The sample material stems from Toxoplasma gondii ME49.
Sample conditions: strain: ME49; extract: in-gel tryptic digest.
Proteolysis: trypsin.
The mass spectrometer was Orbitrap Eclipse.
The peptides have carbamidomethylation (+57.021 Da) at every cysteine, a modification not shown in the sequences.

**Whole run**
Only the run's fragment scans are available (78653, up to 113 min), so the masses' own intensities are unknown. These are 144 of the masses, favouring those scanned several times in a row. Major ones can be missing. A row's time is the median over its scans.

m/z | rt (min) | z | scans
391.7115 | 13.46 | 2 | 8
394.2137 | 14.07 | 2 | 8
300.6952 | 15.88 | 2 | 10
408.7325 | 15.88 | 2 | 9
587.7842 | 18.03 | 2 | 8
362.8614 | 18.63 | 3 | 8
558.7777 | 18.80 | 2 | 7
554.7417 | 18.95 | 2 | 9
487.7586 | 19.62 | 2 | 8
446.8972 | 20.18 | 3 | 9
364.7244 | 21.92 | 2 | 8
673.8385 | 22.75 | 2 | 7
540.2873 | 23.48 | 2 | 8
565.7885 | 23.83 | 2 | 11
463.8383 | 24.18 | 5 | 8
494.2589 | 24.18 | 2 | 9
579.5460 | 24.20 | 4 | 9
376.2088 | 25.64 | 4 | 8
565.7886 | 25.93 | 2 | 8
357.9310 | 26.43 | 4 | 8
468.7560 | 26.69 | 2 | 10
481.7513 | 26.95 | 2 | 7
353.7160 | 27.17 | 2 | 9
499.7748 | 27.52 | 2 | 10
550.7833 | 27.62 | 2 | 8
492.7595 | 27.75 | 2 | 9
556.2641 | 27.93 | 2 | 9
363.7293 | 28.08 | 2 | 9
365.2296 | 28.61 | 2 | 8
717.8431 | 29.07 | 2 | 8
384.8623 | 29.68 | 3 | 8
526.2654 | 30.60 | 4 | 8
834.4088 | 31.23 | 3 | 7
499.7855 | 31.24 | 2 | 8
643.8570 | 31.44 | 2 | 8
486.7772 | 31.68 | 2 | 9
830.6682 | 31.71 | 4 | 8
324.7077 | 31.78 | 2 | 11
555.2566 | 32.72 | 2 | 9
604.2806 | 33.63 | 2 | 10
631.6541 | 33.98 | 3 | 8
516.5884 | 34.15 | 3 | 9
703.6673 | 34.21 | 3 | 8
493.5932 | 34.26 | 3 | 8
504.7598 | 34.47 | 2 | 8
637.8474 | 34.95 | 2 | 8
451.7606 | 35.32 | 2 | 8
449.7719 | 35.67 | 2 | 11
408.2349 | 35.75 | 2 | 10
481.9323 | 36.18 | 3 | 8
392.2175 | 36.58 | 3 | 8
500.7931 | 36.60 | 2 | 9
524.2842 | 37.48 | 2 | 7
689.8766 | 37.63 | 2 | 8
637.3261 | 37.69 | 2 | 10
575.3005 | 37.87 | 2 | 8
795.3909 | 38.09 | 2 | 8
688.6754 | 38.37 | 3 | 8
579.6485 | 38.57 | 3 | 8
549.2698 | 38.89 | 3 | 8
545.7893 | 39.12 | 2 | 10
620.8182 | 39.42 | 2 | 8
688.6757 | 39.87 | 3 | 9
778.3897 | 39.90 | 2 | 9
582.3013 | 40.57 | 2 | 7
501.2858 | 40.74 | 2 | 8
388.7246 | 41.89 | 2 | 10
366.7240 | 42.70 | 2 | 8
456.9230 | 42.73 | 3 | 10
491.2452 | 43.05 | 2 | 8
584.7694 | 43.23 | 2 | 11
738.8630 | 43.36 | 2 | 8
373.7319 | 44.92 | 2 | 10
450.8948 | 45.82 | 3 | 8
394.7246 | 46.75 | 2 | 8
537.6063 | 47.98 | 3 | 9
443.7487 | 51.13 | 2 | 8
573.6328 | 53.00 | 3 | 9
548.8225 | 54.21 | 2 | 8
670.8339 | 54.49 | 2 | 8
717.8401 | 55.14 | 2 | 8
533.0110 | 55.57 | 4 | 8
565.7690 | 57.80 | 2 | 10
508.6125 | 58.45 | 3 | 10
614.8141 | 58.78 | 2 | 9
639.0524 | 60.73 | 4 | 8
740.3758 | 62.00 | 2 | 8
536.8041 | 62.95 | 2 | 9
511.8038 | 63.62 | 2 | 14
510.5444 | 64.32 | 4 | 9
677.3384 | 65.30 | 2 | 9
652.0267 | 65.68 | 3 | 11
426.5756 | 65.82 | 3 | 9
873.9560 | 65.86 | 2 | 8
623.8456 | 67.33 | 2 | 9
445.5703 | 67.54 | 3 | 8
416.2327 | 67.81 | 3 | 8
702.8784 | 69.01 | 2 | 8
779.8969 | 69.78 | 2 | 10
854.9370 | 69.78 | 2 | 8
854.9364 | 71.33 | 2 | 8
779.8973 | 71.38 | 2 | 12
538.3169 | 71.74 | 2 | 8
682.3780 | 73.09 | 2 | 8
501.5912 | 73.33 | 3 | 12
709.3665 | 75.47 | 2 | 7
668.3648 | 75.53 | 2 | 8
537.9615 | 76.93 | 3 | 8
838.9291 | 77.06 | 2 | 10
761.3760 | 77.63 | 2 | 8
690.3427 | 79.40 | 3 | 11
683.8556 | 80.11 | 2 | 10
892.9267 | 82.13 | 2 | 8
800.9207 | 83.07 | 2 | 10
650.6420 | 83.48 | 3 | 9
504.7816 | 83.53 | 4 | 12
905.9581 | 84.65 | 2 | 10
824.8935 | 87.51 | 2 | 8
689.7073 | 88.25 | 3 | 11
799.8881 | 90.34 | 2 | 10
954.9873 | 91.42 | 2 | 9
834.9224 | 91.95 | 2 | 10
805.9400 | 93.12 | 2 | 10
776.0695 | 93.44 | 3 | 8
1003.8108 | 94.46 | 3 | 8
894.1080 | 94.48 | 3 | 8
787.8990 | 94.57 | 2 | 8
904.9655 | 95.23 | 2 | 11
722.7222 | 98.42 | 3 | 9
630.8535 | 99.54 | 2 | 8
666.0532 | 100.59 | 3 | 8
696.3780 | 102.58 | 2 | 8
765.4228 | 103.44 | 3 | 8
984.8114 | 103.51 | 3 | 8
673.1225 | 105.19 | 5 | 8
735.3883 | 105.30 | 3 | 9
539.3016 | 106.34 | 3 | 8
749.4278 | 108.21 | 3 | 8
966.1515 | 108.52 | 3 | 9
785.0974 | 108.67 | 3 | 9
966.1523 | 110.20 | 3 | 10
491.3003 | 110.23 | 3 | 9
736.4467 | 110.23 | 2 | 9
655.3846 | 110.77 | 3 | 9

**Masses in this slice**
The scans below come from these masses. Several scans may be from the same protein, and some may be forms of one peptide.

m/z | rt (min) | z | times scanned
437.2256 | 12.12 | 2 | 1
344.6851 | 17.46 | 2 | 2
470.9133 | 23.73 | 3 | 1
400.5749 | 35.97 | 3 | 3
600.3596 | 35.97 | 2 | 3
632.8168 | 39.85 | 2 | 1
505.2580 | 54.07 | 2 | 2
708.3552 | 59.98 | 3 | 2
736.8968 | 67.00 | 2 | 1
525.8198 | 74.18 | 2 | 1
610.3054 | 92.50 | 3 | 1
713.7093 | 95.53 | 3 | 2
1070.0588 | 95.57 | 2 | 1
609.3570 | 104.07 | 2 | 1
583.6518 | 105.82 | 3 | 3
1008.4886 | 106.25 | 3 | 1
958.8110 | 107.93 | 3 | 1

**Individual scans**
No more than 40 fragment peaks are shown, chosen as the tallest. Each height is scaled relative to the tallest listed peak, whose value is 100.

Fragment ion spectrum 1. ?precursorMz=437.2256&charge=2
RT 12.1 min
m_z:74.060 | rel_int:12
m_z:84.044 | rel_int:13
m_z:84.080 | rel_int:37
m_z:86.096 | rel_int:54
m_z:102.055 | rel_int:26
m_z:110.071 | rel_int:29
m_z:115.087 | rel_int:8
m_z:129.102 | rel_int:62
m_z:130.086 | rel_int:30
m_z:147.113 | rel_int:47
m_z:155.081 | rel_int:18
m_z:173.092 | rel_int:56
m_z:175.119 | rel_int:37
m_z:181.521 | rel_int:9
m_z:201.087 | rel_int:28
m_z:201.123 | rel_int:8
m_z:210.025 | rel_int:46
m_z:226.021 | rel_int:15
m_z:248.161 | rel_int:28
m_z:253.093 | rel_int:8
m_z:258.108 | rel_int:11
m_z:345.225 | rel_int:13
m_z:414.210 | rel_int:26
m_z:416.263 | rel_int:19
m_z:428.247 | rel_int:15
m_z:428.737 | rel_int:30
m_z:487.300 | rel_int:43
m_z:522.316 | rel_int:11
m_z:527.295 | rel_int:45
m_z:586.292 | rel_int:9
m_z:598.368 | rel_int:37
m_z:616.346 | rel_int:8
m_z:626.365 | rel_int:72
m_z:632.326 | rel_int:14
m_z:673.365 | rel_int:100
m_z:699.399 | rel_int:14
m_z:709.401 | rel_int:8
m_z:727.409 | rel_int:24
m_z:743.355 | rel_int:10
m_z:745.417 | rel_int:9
Peaks accounted for: 175.119 y1 +R; 345.225 y3 +AV; 416.263 y4 +A; 487.300 y5 +A; 616.346 y6 +E; 673.365 y7 +G; 201.087 b2 +AE; 258.108 b3 +G; 173.092 a2; 84.044 imm(E-H2O); 102.055 imm(E)
Candidate: AEGEAAAVR (99%)
Source protein: SPFH domain / Band 7 family protein (TGME49_222210, S8GU03)

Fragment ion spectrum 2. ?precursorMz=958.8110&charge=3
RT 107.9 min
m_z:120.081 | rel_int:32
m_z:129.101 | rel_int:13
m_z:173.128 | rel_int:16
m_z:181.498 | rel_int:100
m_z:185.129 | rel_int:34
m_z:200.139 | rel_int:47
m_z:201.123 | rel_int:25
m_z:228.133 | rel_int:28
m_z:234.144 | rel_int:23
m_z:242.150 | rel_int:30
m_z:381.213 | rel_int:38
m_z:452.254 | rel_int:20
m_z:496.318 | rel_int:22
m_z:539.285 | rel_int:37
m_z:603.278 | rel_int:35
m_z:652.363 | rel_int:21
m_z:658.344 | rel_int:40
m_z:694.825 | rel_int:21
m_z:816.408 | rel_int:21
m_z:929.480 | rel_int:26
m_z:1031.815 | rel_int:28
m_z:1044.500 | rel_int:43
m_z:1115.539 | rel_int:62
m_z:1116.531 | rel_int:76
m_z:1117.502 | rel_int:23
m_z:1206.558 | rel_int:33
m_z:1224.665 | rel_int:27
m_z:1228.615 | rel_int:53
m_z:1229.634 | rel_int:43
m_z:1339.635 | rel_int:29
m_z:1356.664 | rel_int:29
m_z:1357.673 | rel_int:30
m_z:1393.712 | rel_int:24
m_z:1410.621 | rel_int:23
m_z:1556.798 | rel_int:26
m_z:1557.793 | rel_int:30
Peaks accounted for: 234.144 y2 +SK; 381.213 y3 +F; 452.254 y4 +A; 539.285 y5 +S; 652.363 y6 +I; 929.480 y8 +NY; 1044.500 y9 +D; 1115.539 y10 +A; 1228.615 y11 +L; 1356.664 y12 +Q; 1556.798 y14 +SL; 185.129 b2 +IA; 658.344 b7; 129.101 y1-H2O; 1339.635 y12-NH3; 1117.502 b12-NH3; 173.128 internal-LS-CO; 201.123 internal-LS; 242.150 internal-LQ; 120.081 imm(F); 1357.673 y12 M+1; 1557.793 y14 M+1
Candidate: IAETSGVSGGM[+15.9949]QALSLQLADNYISAFSK (90%)
Source protein: SPFH domain / Band 7 family protein (TGME49_222210, S8GU03)

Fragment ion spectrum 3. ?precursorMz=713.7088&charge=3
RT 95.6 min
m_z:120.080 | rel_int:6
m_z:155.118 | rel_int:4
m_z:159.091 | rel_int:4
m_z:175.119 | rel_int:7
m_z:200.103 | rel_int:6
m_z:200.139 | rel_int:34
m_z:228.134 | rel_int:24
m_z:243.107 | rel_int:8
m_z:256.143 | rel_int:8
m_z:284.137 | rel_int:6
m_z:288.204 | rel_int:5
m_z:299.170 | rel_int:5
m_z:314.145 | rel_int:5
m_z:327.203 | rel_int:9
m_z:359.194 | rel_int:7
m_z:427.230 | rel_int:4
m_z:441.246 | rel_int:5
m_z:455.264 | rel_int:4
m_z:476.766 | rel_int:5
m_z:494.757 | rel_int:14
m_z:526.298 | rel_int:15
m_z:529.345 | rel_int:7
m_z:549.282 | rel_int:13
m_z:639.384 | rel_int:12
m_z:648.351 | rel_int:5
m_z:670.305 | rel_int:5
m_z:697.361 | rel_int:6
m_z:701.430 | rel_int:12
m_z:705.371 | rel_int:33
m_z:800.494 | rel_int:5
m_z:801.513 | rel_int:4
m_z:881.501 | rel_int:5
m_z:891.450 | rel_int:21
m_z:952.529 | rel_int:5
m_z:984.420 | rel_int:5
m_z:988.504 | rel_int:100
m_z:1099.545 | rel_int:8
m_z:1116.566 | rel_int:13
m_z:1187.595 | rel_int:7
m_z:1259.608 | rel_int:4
Peaks accounted for: 175.119 y1 +R; 288.204 y2 +L; 549.282 y4 +TC; 648.351 y5 +V; 705.371 y6 +G; 891.450 y7 +W; 988.504 y8 +P; 494.757 y8 2+; 1116.566 y9 +Q; 1187.595 y10 +A; 228.134 b2 +NI; 327.203 b3 +V; 455.264 b4 +Q; 526.298 b5 +A; 639.384 b6 +I; 952.529 b9 +NQA; 1099.545 y9-NH3; 200.139 a2; 200.103 internal-QA; 243.107 internal-NQ; 256.143 internal-PW-CO; 284.137 internal-PW; 299.170 internal-VQA; 314.145 internal-NQA; 427.230 internal-QAIN; 159.091 imm(W)
Candidate: NIVQAINQAAQPWGVTCLR (99%)
Source protein: SPFH domain / Band 7 family protein (TGME49_222210, S8GU03)

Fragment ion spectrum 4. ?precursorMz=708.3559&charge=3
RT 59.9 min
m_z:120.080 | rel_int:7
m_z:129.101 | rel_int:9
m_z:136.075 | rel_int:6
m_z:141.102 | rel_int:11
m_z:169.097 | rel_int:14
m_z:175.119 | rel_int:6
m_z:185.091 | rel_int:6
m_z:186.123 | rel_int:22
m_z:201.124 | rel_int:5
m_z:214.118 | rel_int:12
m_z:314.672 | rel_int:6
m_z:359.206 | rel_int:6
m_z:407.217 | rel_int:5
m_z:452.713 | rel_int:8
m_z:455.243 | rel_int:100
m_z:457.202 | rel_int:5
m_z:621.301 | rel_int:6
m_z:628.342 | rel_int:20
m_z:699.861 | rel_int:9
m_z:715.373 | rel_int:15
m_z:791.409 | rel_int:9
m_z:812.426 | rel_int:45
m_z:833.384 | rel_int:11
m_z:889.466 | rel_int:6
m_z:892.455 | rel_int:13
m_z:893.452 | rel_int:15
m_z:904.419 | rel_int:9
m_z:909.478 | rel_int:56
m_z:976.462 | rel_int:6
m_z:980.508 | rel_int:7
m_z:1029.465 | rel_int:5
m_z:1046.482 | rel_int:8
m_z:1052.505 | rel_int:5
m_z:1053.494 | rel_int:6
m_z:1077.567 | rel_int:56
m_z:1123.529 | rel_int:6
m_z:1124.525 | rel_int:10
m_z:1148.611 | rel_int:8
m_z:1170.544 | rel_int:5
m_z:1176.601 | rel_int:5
Peaks accounted for: 175.119 y1 +R; 359.206 y3 +PS; 628.342 y6 +PAT; 314.672 y6 2+; 715.373 y7 +S; 812.426 y8 +P; 909.478 y9 +P; 455.243 y9 2+; 980.508 y10 +A; 1077.567 y11 +P; 1148.611 y12 +A; 214.118 b2 +NV; 457.202 b5 +DGA; 833.384 b8 +FTQ; 904.419 b9 +A; 1046.482 b11 +AA; 892.455 y9-NH3; 1029.465 b11-NH3; 186.123 a2; 141.102 internal-AP-CO; 169.097 internal-AP; 185.091 internal-PS; 120.080 imm(F); 893.452 y9-NH3 M+1
Candidate: NVDGAFTQAAAPAPPSPATPSR (99%)
Source protein: SPFH domain / Band 7 family protein (TGME49_222210, S8GU03)

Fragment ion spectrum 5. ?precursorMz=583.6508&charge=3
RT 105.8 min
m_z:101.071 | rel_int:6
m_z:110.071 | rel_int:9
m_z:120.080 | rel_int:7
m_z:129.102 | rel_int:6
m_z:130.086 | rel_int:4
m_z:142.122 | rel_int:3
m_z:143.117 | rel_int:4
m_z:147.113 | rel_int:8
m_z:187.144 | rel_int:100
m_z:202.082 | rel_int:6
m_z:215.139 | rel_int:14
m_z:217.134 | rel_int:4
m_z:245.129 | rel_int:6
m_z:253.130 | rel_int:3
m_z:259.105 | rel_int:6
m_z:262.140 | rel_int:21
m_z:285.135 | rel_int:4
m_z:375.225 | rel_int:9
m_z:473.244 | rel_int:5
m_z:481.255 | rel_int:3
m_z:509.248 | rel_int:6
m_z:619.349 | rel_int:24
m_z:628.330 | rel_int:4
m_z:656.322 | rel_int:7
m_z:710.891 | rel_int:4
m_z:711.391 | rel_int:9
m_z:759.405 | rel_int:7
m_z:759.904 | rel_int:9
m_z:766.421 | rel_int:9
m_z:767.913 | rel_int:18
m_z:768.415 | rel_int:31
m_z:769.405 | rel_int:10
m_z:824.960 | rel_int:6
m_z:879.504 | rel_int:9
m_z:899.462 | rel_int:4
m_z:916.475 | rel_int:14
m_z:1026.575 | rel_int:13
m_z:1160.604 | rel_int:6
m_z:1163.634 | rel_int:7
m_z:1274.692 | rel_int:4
Peaks accounted for: 147.113 y1 +K; 262.140 y2 +D; 375.225 y3 +I; 619.349 y5 +PF; 766.421 y6 +F; 879.504 y7 +L; 1026.575 y8 +F; 1163.634 y9 +H; 710.891 y12 2+ +SGL; 767.913 y13 2+ +N; 215.139 b2 +TL; 473.244 b5 +NSG; 129.102 y1-H2O; 130.086 y1-NH3; 759.405 y13-NH3 2+; 187.144 a2; 202.082 internal-NS; 217.134 internal-FP-CO; 245.129 internal-FP; 259.105 internal-NSG; 285.135 internal-HF; 110.071 imm(H); 120.080 imm(F); 759.904 y13-NH3 2+ M+1; 768.415 y13 2+ M+1
Candidate: TLNSGLHFLFPFIDK (99%)
Source protein: SPFH domain / Band 7 family protein (TGME49_222210, S8GU03)

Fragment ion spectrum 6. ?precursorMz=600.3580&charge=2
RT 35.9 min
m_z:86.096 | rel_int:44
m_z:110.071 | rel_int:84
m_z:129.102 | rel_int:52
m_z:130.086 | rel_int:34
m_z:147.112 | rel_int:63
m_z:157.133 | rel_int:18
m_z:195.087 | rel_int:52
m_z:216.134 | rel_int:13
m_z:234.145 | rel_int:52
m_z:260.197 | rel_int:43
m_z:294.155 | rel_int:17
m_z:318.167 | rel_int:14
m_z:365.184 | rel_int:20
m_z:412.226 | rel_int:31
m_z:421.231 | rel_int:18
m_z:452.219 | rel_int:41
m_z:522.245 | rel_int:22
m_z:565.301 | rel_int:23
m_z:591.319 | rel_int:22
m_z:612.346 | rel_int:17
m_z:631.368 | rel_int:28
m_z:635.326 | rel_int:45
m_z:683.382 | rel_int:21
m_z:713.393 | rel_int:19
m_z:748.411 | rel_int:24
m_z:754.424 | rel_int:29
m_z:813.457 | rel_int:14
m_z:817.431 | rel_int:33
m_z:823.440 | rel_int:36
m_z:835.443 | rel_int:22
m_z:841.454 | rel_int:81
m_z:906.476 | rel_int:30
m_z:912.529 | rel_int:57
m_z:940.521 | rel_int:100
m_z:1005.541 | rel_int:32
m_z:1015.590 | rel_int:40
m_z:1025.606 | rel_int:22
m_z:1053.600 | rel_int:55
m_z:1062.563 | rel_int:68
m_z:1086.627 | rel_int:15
Peaks accounted for: 147.112 y1 +K; 260.197 y2 +L; 1086.627 y11; 612.346 b6; 683.382 b7 +A; 754.424 b8 +A; 841.454 b9 +S; 421.231 b9 2+; 940.521 b10 +V; 1053.600 b11 +L; 129.102 y1-H2O; 130.086 y1-NH3; 823.440 b9-H2O; 412.226 b9-H2O 2+; 813.457 a9; 912.529 a10; 1025.606 a11; 86.096 imm(L/I)
Candidate: LRAEAAAASVLK (99%)
Source protein: SPFH domain / Band 7 family protein (TGME49_222210, S8GU03)
Probably mixed in: HGVNNLLSMSK [z=2] - 195.087 b2; 234.145 y2; 294.155 b3; 365.184 y3; 452.219 y4; 522.245 b5; 565.301 y5; 635.326 b6; 748.411 b7; 835.443 b8; 906.476 y8; 1005.541 y9; 1062.563 y10

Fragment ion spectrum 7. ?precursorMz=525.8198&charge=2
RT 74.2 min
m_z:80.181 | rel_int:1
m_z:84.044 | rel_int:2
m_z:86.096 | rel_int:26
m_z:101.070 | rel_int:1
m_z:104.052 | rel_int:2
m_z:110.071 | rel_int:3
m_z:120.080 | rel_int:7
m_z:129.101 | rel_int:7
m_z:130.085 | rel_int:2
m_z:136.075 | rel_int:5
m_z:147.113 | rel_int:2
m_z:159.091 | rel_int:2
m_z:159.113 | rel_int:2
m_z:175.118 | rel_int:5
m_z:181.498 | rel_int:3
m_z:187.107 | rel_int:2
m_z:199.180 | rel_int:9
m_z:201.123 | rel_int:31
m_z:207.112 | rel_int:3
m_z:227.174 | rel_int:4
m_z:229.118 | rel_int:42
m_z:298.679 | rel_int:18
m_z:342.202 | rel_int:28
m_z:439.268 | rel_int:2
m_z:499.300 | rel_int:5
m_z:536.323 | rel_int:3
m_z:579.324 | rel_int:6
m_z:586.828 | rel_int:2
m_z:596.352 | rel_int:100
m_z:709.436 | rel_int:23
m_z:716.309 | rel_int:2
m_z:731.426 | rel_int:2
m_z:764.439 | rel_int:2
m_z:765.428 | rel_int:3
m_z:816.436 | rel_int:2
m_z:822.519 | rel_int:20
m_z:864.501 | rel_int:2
Peaks accounted for: 175.118 y1 +R; 499.300 y4 +PNI; 596.352 y5 +P; 298.679 y5 2+; 709.436 y6 +L; 822.519 y7 +L; 229.118 b2 +DI; 342.202 b3 +L; 579.324 y5-NH3; 201.123 a2; 199.180 internal-IL-CO; 227.174 internal-IL; 86.096 imm(L/I)
Candidate: DILLPPNIR (99%)
Source protein: SPFH domain / Band 7 family protein (TGME49_222210, S8GU03)

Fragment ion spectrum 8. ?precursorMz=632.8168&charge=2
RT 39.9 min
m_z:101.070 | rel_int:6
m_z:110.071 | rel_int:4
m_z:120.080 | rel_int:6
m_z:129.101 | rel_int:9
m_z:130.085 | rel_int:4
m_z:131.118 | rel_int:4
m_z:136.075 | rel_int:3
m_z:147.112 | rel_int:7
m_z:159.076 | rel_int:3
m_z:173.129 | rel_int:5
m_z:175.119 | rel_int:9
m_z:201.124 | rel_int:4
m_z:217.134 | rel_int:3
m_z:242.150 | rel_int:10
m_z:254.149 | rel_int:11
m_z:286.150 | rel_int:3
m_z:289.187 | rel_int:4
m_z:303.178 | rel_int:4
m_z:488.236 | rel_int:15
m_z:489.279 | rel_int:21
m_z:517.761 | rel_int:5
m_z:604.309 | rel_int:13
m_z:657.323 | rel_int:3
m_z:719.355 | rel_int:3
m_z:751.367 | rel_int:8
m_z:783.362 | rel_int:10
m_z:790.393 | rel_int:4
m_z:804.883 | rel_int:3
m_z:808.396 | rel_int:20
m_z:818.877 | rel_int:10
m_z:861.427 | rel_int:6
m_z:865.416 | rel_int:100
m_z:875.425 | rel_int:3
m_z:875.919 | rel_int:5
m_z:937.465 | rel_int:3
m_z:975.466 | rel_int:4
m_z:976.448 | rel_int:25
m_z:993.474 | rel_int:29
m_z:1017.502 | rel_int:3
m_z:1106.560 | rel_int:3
Peaks accounted for: 175.119 y1 +R; 303.178 y2 +Q; 489.279 y4 +SV; 604.309 y5 +D; 751.367 y6 +F; 808.396 y7 +G; 865.416 y8 +G; 993.474 y9 +Q; 1106.560 y10 +L; 159.076 b2 +AS; 286.150 y2-NH3; 790.393 y7-H2O; 975.466 y9-H2O; 976.448 y9-NH3; 488.236 y9-H2O 2+; 254.149 b3-H2O; 173.129 internal-SL-CO; 201.124 internal-SL; 242.150 internal-LQ; 101.070 imm(Q); 120.080 imm(F)
Candidate: ASLQGGFDSVQR (99%)
Source protein: LEM3/CDC50 family protein (TGME49_247380, S8ERS6)

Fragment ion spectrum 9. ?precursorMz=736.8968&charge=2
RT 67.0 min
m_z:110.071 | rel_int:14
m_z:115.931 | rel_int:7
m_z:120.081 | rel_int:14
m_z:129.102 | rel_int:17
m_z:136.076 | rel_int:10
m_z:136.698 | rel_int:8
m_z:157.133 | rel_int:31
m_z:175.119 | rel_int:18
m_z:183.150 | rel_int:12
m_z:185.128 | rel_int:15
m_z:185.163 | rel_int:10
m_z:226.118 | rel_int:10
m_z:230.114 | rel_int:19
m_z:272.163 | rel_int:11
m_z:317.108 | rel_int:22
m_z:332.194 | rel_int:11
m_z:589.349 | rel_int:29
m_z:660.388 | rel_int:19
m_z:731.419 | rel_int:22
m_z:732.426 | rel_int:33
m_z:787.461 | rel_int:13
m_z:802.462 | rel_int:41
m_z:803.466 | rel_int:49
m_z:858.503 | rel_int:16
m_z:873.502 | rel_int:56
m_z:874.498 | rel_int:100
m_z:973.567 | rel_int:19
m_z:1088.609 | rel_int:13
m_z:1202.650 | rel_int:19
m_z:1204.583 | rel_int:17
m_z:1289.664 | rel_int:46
Peaks accounted for: 175.119 y1 +R; 589.349 y5; 660.388 y6 +A; 731.419 y7 +A; 802.462 y8 +A; 873.502 y9 +A; 185.128 b2 +AI; 272.163 b3 +S; 157.133 a2; 317.108 internal-SGGD; 120.081 imm(F)
Candidate: AISGGDVAAAAPFVAR (99%)
Source protein: LEM3/CDC50 family protein (TGME49_247380, S8ERS6)

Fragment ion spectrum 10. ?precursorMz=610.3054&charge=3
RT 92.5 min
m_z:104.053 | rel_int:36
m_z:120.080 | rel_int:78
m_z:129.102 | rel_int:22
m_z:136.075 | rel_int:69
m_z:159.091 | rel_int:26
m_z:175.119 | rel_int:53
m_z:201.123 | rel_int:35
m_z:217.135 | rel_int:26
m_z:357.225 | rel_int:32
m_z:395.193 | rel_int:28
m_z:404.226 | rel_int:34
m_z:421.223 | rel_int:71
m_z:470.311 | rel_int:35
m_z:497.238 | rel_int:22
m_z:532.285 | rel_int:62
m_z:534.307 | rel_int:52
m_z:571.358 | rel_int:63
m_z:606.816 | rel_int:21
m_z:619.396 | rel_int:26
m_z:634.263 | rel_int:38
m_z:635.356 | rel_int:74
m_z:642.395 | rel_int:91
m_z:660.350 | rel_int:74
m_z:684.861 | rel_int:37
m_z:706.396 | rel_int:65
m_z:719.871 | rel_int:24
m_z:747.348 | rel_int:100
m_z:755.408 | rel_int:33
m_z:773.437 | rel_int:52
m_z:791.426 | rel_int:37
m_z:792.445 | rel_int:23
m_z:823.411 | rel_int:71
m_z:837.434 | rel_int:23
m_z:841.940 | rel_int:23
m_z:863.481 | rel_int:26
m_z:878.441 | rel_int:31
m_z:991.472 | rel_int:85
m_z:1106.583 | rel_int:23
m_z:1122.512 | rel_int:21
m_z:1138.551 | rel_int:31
Peaks accounted for: 175.119 y1 +R; 404.226 y3 +TQ; 532.285 y4 +Q; 660.350 y5 +Q; 823.411 y6 +Y; 1138.551 y9 +SDL; 201.123 a2; 120.080 imm(F); 136.075 imm(Y)
Candidate: EVTTFLSDLYQQTQR (90%)
Source protein: LEM3/CDC50 family protein (TGME49_247380, S8ERS6)
Probably mixed in: FFSHDLPFMATLVM[+15.9949]R [z=3] - 421.223 y3; 534.307 y4; 634.263 b5; 635.356 y5; 706.396 y6; 747.348 b6; 837.434 y7; 991.472 b8; 1122.512 b9

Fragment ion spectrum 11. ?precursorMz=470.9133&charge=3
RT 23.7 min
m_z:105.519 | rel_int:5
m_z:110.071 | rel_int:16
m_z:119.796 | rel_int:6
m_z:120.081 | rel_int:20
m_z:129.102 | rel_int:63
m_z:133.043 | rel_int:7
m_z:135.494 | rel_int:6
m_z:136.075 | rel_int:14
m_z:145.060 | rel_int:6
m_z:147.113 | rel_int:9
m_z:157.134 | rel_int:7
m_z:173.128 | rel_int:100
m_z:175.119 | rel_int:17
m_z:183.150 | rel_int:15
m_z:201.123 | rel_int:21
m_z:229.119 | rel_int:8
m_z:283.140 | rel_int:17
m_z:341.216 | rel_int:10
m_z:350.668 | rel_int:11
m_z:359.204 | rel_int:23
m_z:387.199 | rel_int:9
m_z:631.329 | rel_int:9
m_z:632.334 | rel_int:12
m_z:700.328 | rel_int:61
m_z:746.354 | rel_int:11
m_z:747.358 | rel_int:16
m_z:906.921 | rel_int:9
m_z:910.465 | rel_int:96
Peaks accounted for: 175.119 y1 +R; 359.204 y3 +SP; 700.328 y6 +PED; 350.668 y6 2+; 910.465 y8 +PI; 201.123 b2 +SI; 173.128 a2; 229.119 internal-ID
Candidate: SIDGKPIPEDSPR (90%)
Source protein: LEM3/CDC50 family protein (TGME49_247380, S8ERS6)

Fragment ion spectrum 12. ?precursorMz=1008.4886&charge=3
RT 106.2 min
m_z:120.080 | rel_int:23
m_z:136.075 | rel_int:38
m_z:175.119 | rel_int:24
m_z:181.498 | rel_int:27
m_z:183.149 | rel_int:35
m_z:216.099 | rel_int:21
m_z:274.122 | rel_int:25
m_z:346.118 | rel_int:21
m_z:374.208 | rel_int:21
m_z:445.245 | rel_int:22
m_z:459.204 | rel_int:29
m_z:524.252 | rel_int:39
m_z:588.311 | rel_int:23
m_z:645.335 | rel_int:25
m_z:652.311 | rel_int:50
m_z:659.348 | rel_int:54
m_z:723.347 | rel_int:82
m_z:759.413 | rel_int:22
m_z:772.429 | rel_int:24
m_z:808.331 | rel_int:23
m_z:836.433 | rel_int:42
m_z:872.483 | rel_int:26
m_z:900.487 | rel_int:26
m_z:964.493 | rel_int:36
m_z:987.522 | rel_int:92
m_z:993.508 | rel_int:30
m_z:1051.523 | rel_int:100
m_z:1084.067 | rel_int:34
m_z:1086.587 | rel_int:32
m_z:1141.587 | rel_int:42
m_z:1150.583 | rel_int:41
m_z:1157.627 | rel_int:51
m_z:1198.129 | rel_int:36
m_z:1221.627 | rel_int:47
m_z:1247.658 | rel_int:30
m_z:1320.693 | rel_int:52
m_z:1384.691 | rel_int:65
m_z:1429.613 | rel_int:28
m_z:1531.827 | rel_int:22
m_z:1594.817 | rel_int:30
Peaks accounted for: 175.119 y1 +R; 524.252 y4 +TTM[+15.9949]; 652.311 y5 +Q; 723.347 y6 +A; 836.433 y7 +L; 964.493 y8 +Q; 1051.523 y9 +S; 1150.583 y10 +V; 1221.627 y11 +A; 1384.691 y12 +Y; 1594.817 y14 +PI; 274.122 b2 +IC; 459.204 b4 +NA; 808.331 b7 +YDA; 1429.613 b13; 588.311 y5-CH4SO; 659.348 y6-CH4SO; 772.429 y7-CH4SO; 900.487 y8-CH4SO; 987.522 y9-CH4SO; 1086.587 y10-CH4SO; 1157.627 y11-CH4SO; 1320.693 y12-CH4SO; 216.099 internal-TN; 346.118 internal-CNA; 374.208 internal-PIY; 445.245 internal-PIYA; 136.075 imm(Y)
Candidate: ICNAYDASYGVTNPIYAVSQLAQTTM[+15.9949]R (99%)
Source protein: SPFH domain / Band 7 family protein (TGME49_222210, S8GU03)

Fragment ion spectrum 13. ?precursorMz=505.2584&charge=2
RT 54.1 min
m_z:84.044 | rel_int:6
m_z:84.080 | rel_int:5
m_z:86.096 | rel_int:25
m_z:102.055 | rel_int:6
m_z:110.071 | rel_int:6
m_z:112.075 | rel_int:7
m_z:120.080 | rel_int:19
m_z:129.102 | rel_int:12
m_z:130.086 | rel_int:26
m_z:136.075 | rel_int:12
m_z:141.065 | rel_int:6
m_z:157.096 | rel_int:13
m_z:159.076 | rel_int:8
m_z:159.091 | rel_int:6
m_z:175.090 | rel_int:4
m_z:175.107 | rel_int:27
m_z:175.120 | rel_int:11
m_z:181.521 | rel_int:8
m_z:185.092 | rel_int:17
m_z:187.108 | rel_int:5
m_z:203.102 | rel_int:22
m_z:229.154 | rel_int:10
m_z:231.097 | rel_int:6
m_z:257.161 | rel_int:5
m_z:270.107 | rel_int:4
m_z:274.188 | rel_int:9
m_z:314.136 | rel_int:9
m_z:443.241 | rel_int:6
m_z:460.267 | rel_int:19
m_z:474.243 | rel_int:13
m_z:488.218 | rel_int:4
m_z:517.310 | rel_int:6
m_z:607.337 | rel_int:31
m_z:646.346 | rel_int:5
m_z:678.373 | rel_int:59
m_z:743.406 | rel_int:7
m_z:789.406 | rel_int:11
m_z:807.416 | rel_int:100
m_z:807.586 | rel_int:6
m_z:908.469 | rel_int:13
Peaks accounted for: 175.120 y1 +R; 274.188 y2 +V; 460.267 y3 +W; 607.337 y4 +F; 678.373 y5 +A; 807.416 y6 +E; 908.469 y7 +T; 203.102 b2 +TT; 257.161 y2-NH3; 443.241 y3-NH3; 789.406 y6-H2O; 185.092 b2-H2O; 314.136 b3-H2O; 175.107 a2; 231.097 internal-TE; 84.044 imm(E-H2O); 102.055 imm(E); 120.080 imm(F); 159.091 imm(W)
Candidate: TTEAFWVR (99%)
Source protein: SPFH domain / Band 7 family protein (TGME49_222210, S8GU03)

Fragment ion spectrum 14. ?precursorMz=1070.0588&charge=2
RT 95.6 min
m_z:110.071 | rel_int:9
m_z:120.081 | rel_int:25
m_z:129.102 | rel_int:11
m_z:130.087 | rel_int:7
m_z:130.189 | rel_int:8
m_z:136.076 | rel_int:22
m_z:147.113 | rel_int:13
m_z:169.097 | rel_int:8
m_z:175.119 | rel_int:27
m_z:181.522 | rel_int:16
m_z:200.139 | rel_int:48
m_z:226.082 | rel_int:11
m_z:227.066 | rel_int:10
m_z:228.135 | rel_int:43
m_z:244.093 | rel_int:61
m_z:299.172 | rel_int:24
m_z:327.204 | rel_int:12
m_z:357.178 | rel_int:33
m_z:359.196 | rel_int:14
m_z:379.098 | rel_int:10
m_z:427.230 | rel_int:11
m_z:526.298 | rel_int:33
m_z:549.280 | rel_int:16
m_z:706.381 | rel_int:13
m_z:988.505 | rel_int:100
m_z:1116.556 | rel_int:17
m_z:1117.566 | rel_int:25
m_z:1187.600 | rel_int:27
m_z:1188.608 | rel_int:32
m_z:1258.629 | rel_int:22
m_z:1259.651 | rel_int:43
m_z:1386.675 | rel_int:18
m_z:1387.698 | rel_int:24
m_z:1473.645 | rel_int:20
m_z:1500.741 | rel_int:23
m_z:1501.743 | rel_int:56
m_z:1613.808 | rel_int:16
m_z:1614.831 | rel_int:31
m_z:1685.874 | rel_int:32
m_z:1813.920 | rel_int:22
The same neutral mass as scan 3, in a different charge state and at about the same time. Shared peaks include scan 3's b2, b3, b5, y1, y4, y8, y9 and y10.
Peaks accounted for: 175.119 y1 +R; 549.280 y4 +TCL; 988.505 y8; 1116.556 y9 +Q; 1187.600 y10 +A; 1258.629 y11 +A; 1386.675 y12 +Q; 1500.741 y13 +N; 1613.808 y14 +I; 228.135 b2 +NI; 327.204 b3 +V; 526.298 b5 +QA; 200.139 a2; 299.172 internal-VQA; 427.230 internal-QAIN; 1188.608 y10 M+1
Candidate: NIVQAINQAAQPWGVTCLR (99%)
Source protein: SPFH domain / Band 7 family protein (TGME49_222210, S8GU03)

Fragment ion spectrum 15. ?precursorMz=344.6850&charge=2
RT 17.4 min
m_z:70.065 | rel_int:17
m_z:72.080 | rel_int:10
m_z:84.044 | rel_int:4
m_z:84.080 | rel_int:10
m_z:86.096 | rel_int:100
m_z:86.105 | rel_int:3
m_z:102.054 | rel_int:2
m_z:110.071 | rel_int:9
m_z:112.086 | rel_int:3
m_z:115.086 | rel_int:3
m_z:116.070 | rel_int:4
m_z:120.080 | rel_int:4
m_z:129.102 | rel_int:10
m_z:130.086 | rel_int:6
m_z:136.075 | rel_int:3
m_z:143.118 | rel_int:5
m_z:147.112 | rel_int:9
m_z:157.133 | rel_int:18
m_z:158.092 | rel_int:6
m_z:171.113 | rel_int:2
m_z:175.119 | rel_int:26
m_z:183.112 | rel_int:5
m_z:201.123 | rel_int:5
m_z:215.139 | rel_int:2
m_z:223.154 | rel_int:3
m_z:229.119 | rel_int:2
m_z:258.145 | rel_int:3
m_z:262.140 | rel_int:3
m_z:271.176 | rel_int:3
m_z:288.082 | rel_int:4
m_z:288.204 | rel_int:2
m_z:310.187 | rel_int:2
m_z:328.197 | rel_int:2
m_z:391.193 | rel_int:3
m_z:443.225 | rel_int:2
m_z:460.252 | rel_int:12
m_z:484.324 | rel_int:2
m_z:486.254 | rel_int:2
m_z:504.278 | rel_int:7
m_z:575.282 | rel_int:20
Peaks accounted for: -
Candidate: no peptide assigned

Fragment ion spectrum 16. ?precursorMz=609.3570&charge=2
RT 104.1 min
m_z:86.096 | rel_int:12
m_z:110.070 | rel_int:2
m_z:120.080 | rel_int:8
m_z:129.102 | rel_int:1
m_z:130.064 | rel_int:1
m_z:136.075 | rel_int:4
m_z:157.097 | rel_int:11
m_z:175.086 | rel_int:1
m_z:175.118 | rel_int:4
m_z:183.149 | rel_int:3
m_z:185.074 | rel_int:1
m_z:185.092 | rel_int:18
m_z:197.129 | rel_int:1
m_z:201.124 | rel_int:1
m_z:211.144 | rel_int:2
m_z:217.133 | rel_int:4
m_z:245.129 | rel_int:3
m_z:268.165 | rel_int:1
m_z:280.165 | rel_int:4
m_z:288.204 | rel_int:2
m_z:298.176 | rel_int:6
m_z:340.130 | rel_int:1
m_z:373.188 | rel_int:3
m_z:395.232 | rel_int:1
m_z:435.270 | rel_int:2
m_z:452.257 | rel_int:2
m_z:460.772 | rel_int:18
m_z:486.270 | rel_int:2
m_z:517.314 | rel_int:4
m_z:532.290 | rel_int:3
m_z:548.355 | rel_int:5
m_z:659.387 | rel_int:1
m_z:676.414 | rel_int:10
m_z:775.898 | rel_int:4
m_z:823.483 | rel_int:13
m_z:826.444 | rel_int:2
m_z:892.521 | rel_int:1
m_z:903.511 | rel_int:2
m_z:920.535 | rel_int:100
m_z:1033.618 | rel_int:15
Peaks accounted for: 175.118 y1 +R; 288.204 y2 +L; 435.270 y3 +F; 548.355 y4 +L; 676.414 y5 +Q; 823.483 y6 +F; 920.535 y7 +P; 460.772 y7 2+; 1033.618 y8 +L; 517.314 y8 2+; 185.092 b2 +SP; 298.176 b3 +L; 395.232 b4 +P; 659.387 y5-NH3; 903.511 y7-NH3; 452.257 y7-NH3 2+; 280.165 b3-H2O; 157.097 a2; 183.149 internal-PL-CO; 211.144 internal-PL; 217.133 internal-PF-CO; 245.129 internal-PF; 373.188 internal-PFQ; 486.270 internal-LPFQ; 86.096 imm(L/I); 120.080 imm(F)
Candidate: SPLPFQLFLR (99%)
Source protein: LEM3/CDC50 family protein (TGME49_247380, S8ERS6)

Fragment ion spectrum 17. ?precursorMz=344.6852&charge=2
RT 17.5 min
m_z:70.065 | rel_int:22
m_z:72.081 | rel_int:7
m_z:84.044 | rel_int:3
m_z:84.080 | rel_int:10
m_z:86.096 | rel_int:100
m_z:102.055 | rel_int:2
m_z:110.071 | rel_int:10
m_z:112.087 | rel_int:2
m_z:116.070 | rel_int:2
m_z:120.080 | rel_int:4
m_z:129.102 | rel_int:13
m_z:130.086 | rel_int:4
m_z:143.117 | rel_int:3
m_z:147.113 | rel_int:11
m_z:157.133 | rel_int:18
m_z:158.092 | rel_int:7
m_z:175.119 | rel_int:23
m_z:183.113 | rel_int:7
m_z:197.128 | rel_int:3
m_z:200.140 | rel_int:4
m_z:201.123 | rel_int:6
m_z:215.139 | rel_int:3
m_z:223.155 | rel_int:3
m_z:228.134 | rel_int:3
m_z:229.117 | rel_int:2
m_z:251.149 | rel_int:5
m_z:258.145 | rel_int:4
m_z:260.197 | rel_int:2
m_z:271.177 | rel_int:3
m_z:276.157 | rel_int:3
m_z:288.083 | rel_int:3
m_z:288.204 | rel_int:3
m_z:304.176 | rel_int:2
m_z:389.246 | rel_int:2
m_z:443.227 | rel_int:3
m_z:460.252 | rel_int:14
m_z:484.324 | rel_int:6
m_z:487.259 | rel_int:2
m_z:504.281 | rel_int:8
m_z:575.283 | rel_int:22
Peaks accounted for: -
Candidate: no peptide assigned

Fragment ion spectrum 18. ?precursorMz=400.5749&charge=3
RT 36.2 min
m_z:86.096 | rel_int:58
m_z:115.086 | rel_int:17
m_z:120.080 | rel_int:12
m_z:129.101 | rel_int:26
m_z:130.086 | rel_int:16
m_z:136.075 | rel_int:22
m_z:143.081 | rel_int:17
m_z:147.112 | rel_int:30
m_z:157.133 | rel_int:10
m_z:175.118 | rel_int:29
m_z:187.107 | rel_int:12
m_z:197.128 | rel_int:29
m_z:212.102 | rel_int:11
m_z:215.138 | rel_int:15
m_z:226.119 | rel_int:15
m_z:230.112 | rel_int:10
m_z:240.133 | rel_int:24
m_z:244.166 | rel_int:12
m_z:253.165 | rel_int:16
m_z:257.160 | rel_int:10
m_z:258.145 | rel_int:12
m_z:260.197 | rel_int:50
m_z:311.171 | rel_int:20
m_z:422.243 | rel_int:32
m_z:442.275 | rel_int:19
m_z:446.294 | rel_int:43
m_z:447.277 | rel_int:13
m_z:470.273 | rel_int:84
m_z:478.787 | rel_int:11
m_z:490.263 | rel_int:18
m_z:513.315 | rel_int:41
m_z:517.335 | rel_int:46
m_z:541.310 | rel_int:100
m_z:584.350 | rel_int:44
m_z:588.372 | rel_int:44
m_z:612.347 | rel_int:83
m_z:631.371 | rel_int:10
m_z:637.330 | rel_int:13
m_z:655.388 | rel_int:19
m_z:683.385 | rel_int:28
The same neutral mass as scan 6, in a different charge state and at about the same time. Shared peaks include that scan's b6, b7, y1 and y2.
Peaks accounted for: 147.112 y1 +K; 260.197 y2 +L; 446.294 y4 +SV; 517.335 y5 +A; 588.372 y6 +A; 470.273 b4; 541.310 b5 +A; 612.347 b6 +A; 683.385 b7 +A; 129.101 y1-H2O; 130.086 y1-NH3; 215.138 y4-NH3 2+; 253.165 b2-NH3; 442.275 a4; 513.315 a5; 584.350 a6; 655.388 a7; 115.086 internal-AA-CO; 143.081 internal-AA; 187.107 internal-SV; 212.102 internal-AAS-H2O; 230.112 internal-AAS; 240.133 internal-ASV-H2O; 258.145 internal-ASV; 86.096 imm(L/I)
Candidate: LRAEAAAASVLK (99%)
Source protein: SPFH domain / Band 7 family protein (TGME49_222210, S8GU03)

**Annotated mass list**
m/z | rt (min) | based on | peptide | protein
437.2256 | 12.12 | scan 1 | AEGEAAAVR | SPFH domain / Band 7 family protein (S8GU03)
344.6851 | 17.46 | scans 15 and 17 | not assigned | -
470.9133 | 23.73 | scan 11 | SIDGKPIPEDSPR | LEM3/CDC50 family protein (S8ERS6)
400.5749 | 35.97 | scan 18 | LRAEAAAASVLK | SPFH domain / Band 7 family protein (S8GU03)
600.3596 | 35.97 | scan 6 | LRAEAAAASVLK | SPFH domain / Band 7 family protein (S8GU03)
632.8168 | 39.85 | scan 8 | ASLQGGFDSVQR | LEM3/CDC50 family protein (S8ERS6)
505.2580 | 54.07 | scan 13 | TTEAFWVR | SPFH domain / Band 7 family protein (S8GU03)
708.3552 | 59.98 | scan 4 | NVDGAFTQAAAPAPPSPATPSR | SPFH domain / Band 7 family protein (S8GU03)
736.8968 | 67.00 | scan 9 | AISGGDVAAAAPFVAR | LEM3/CDC50 family protein (S8ERS6)
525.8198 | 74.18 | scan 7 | DILLPPNIR | SPFH domain / Band 7 family protein (S8GU03)
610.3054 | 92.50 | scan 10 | EVTTFLSDLYQQTQR | LEM3/CDC50 family protein (S8ERS6)
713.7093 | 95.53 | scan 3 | NIVQAINQAAQPWGVTCLR | SPFH domain / Band 7 family protein (S8GU03)
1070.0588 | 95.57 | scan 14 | NIVQAINQAAQPWGVTCLR | SPFH domain / Band 7 family protein (S8GU03)
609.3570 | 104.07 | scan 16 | SPLPFQLFLR | LEM3/CDC50 family protein (S8ERS6)
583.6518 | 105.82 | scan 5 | TLNSGLHFLFPFIDK | SPFH domain / Band 7 family protein (S8GU03)
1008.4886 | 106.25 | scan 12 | ICNAYDASYGVTNPIYAVSQLAQTTM[+15.9949]R | SPFH domain / Band 7 family protein (S8GU03)
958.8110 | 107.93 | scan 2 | IAETSGVSGGM[+15.9949]QALSLQLADNYISAFSK | SPFH domain / Band 7 family protein (S8GU03)

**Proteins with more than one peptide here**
- Scans 1, 2, 3, 4, 5, 6, 7, 12, 13, 14 and 18: 9 peptides of SPFH domain / Band 7 family protein (TGME49_222210, S8GU03). These scans cover residues 137-144, 169-183, 220-246, 267-285, 290-298, 340-388 and 418-439 of its 440 residues.
- Scans 8, 9, 10, 11 and 16: 5 peptides of LEM3/CDC50 family protein (TGME49_247380, S8ERS6). These scans cover residues 516-527, 567-581, 583-592, 704-716 and 927-942 of its 1106 residues.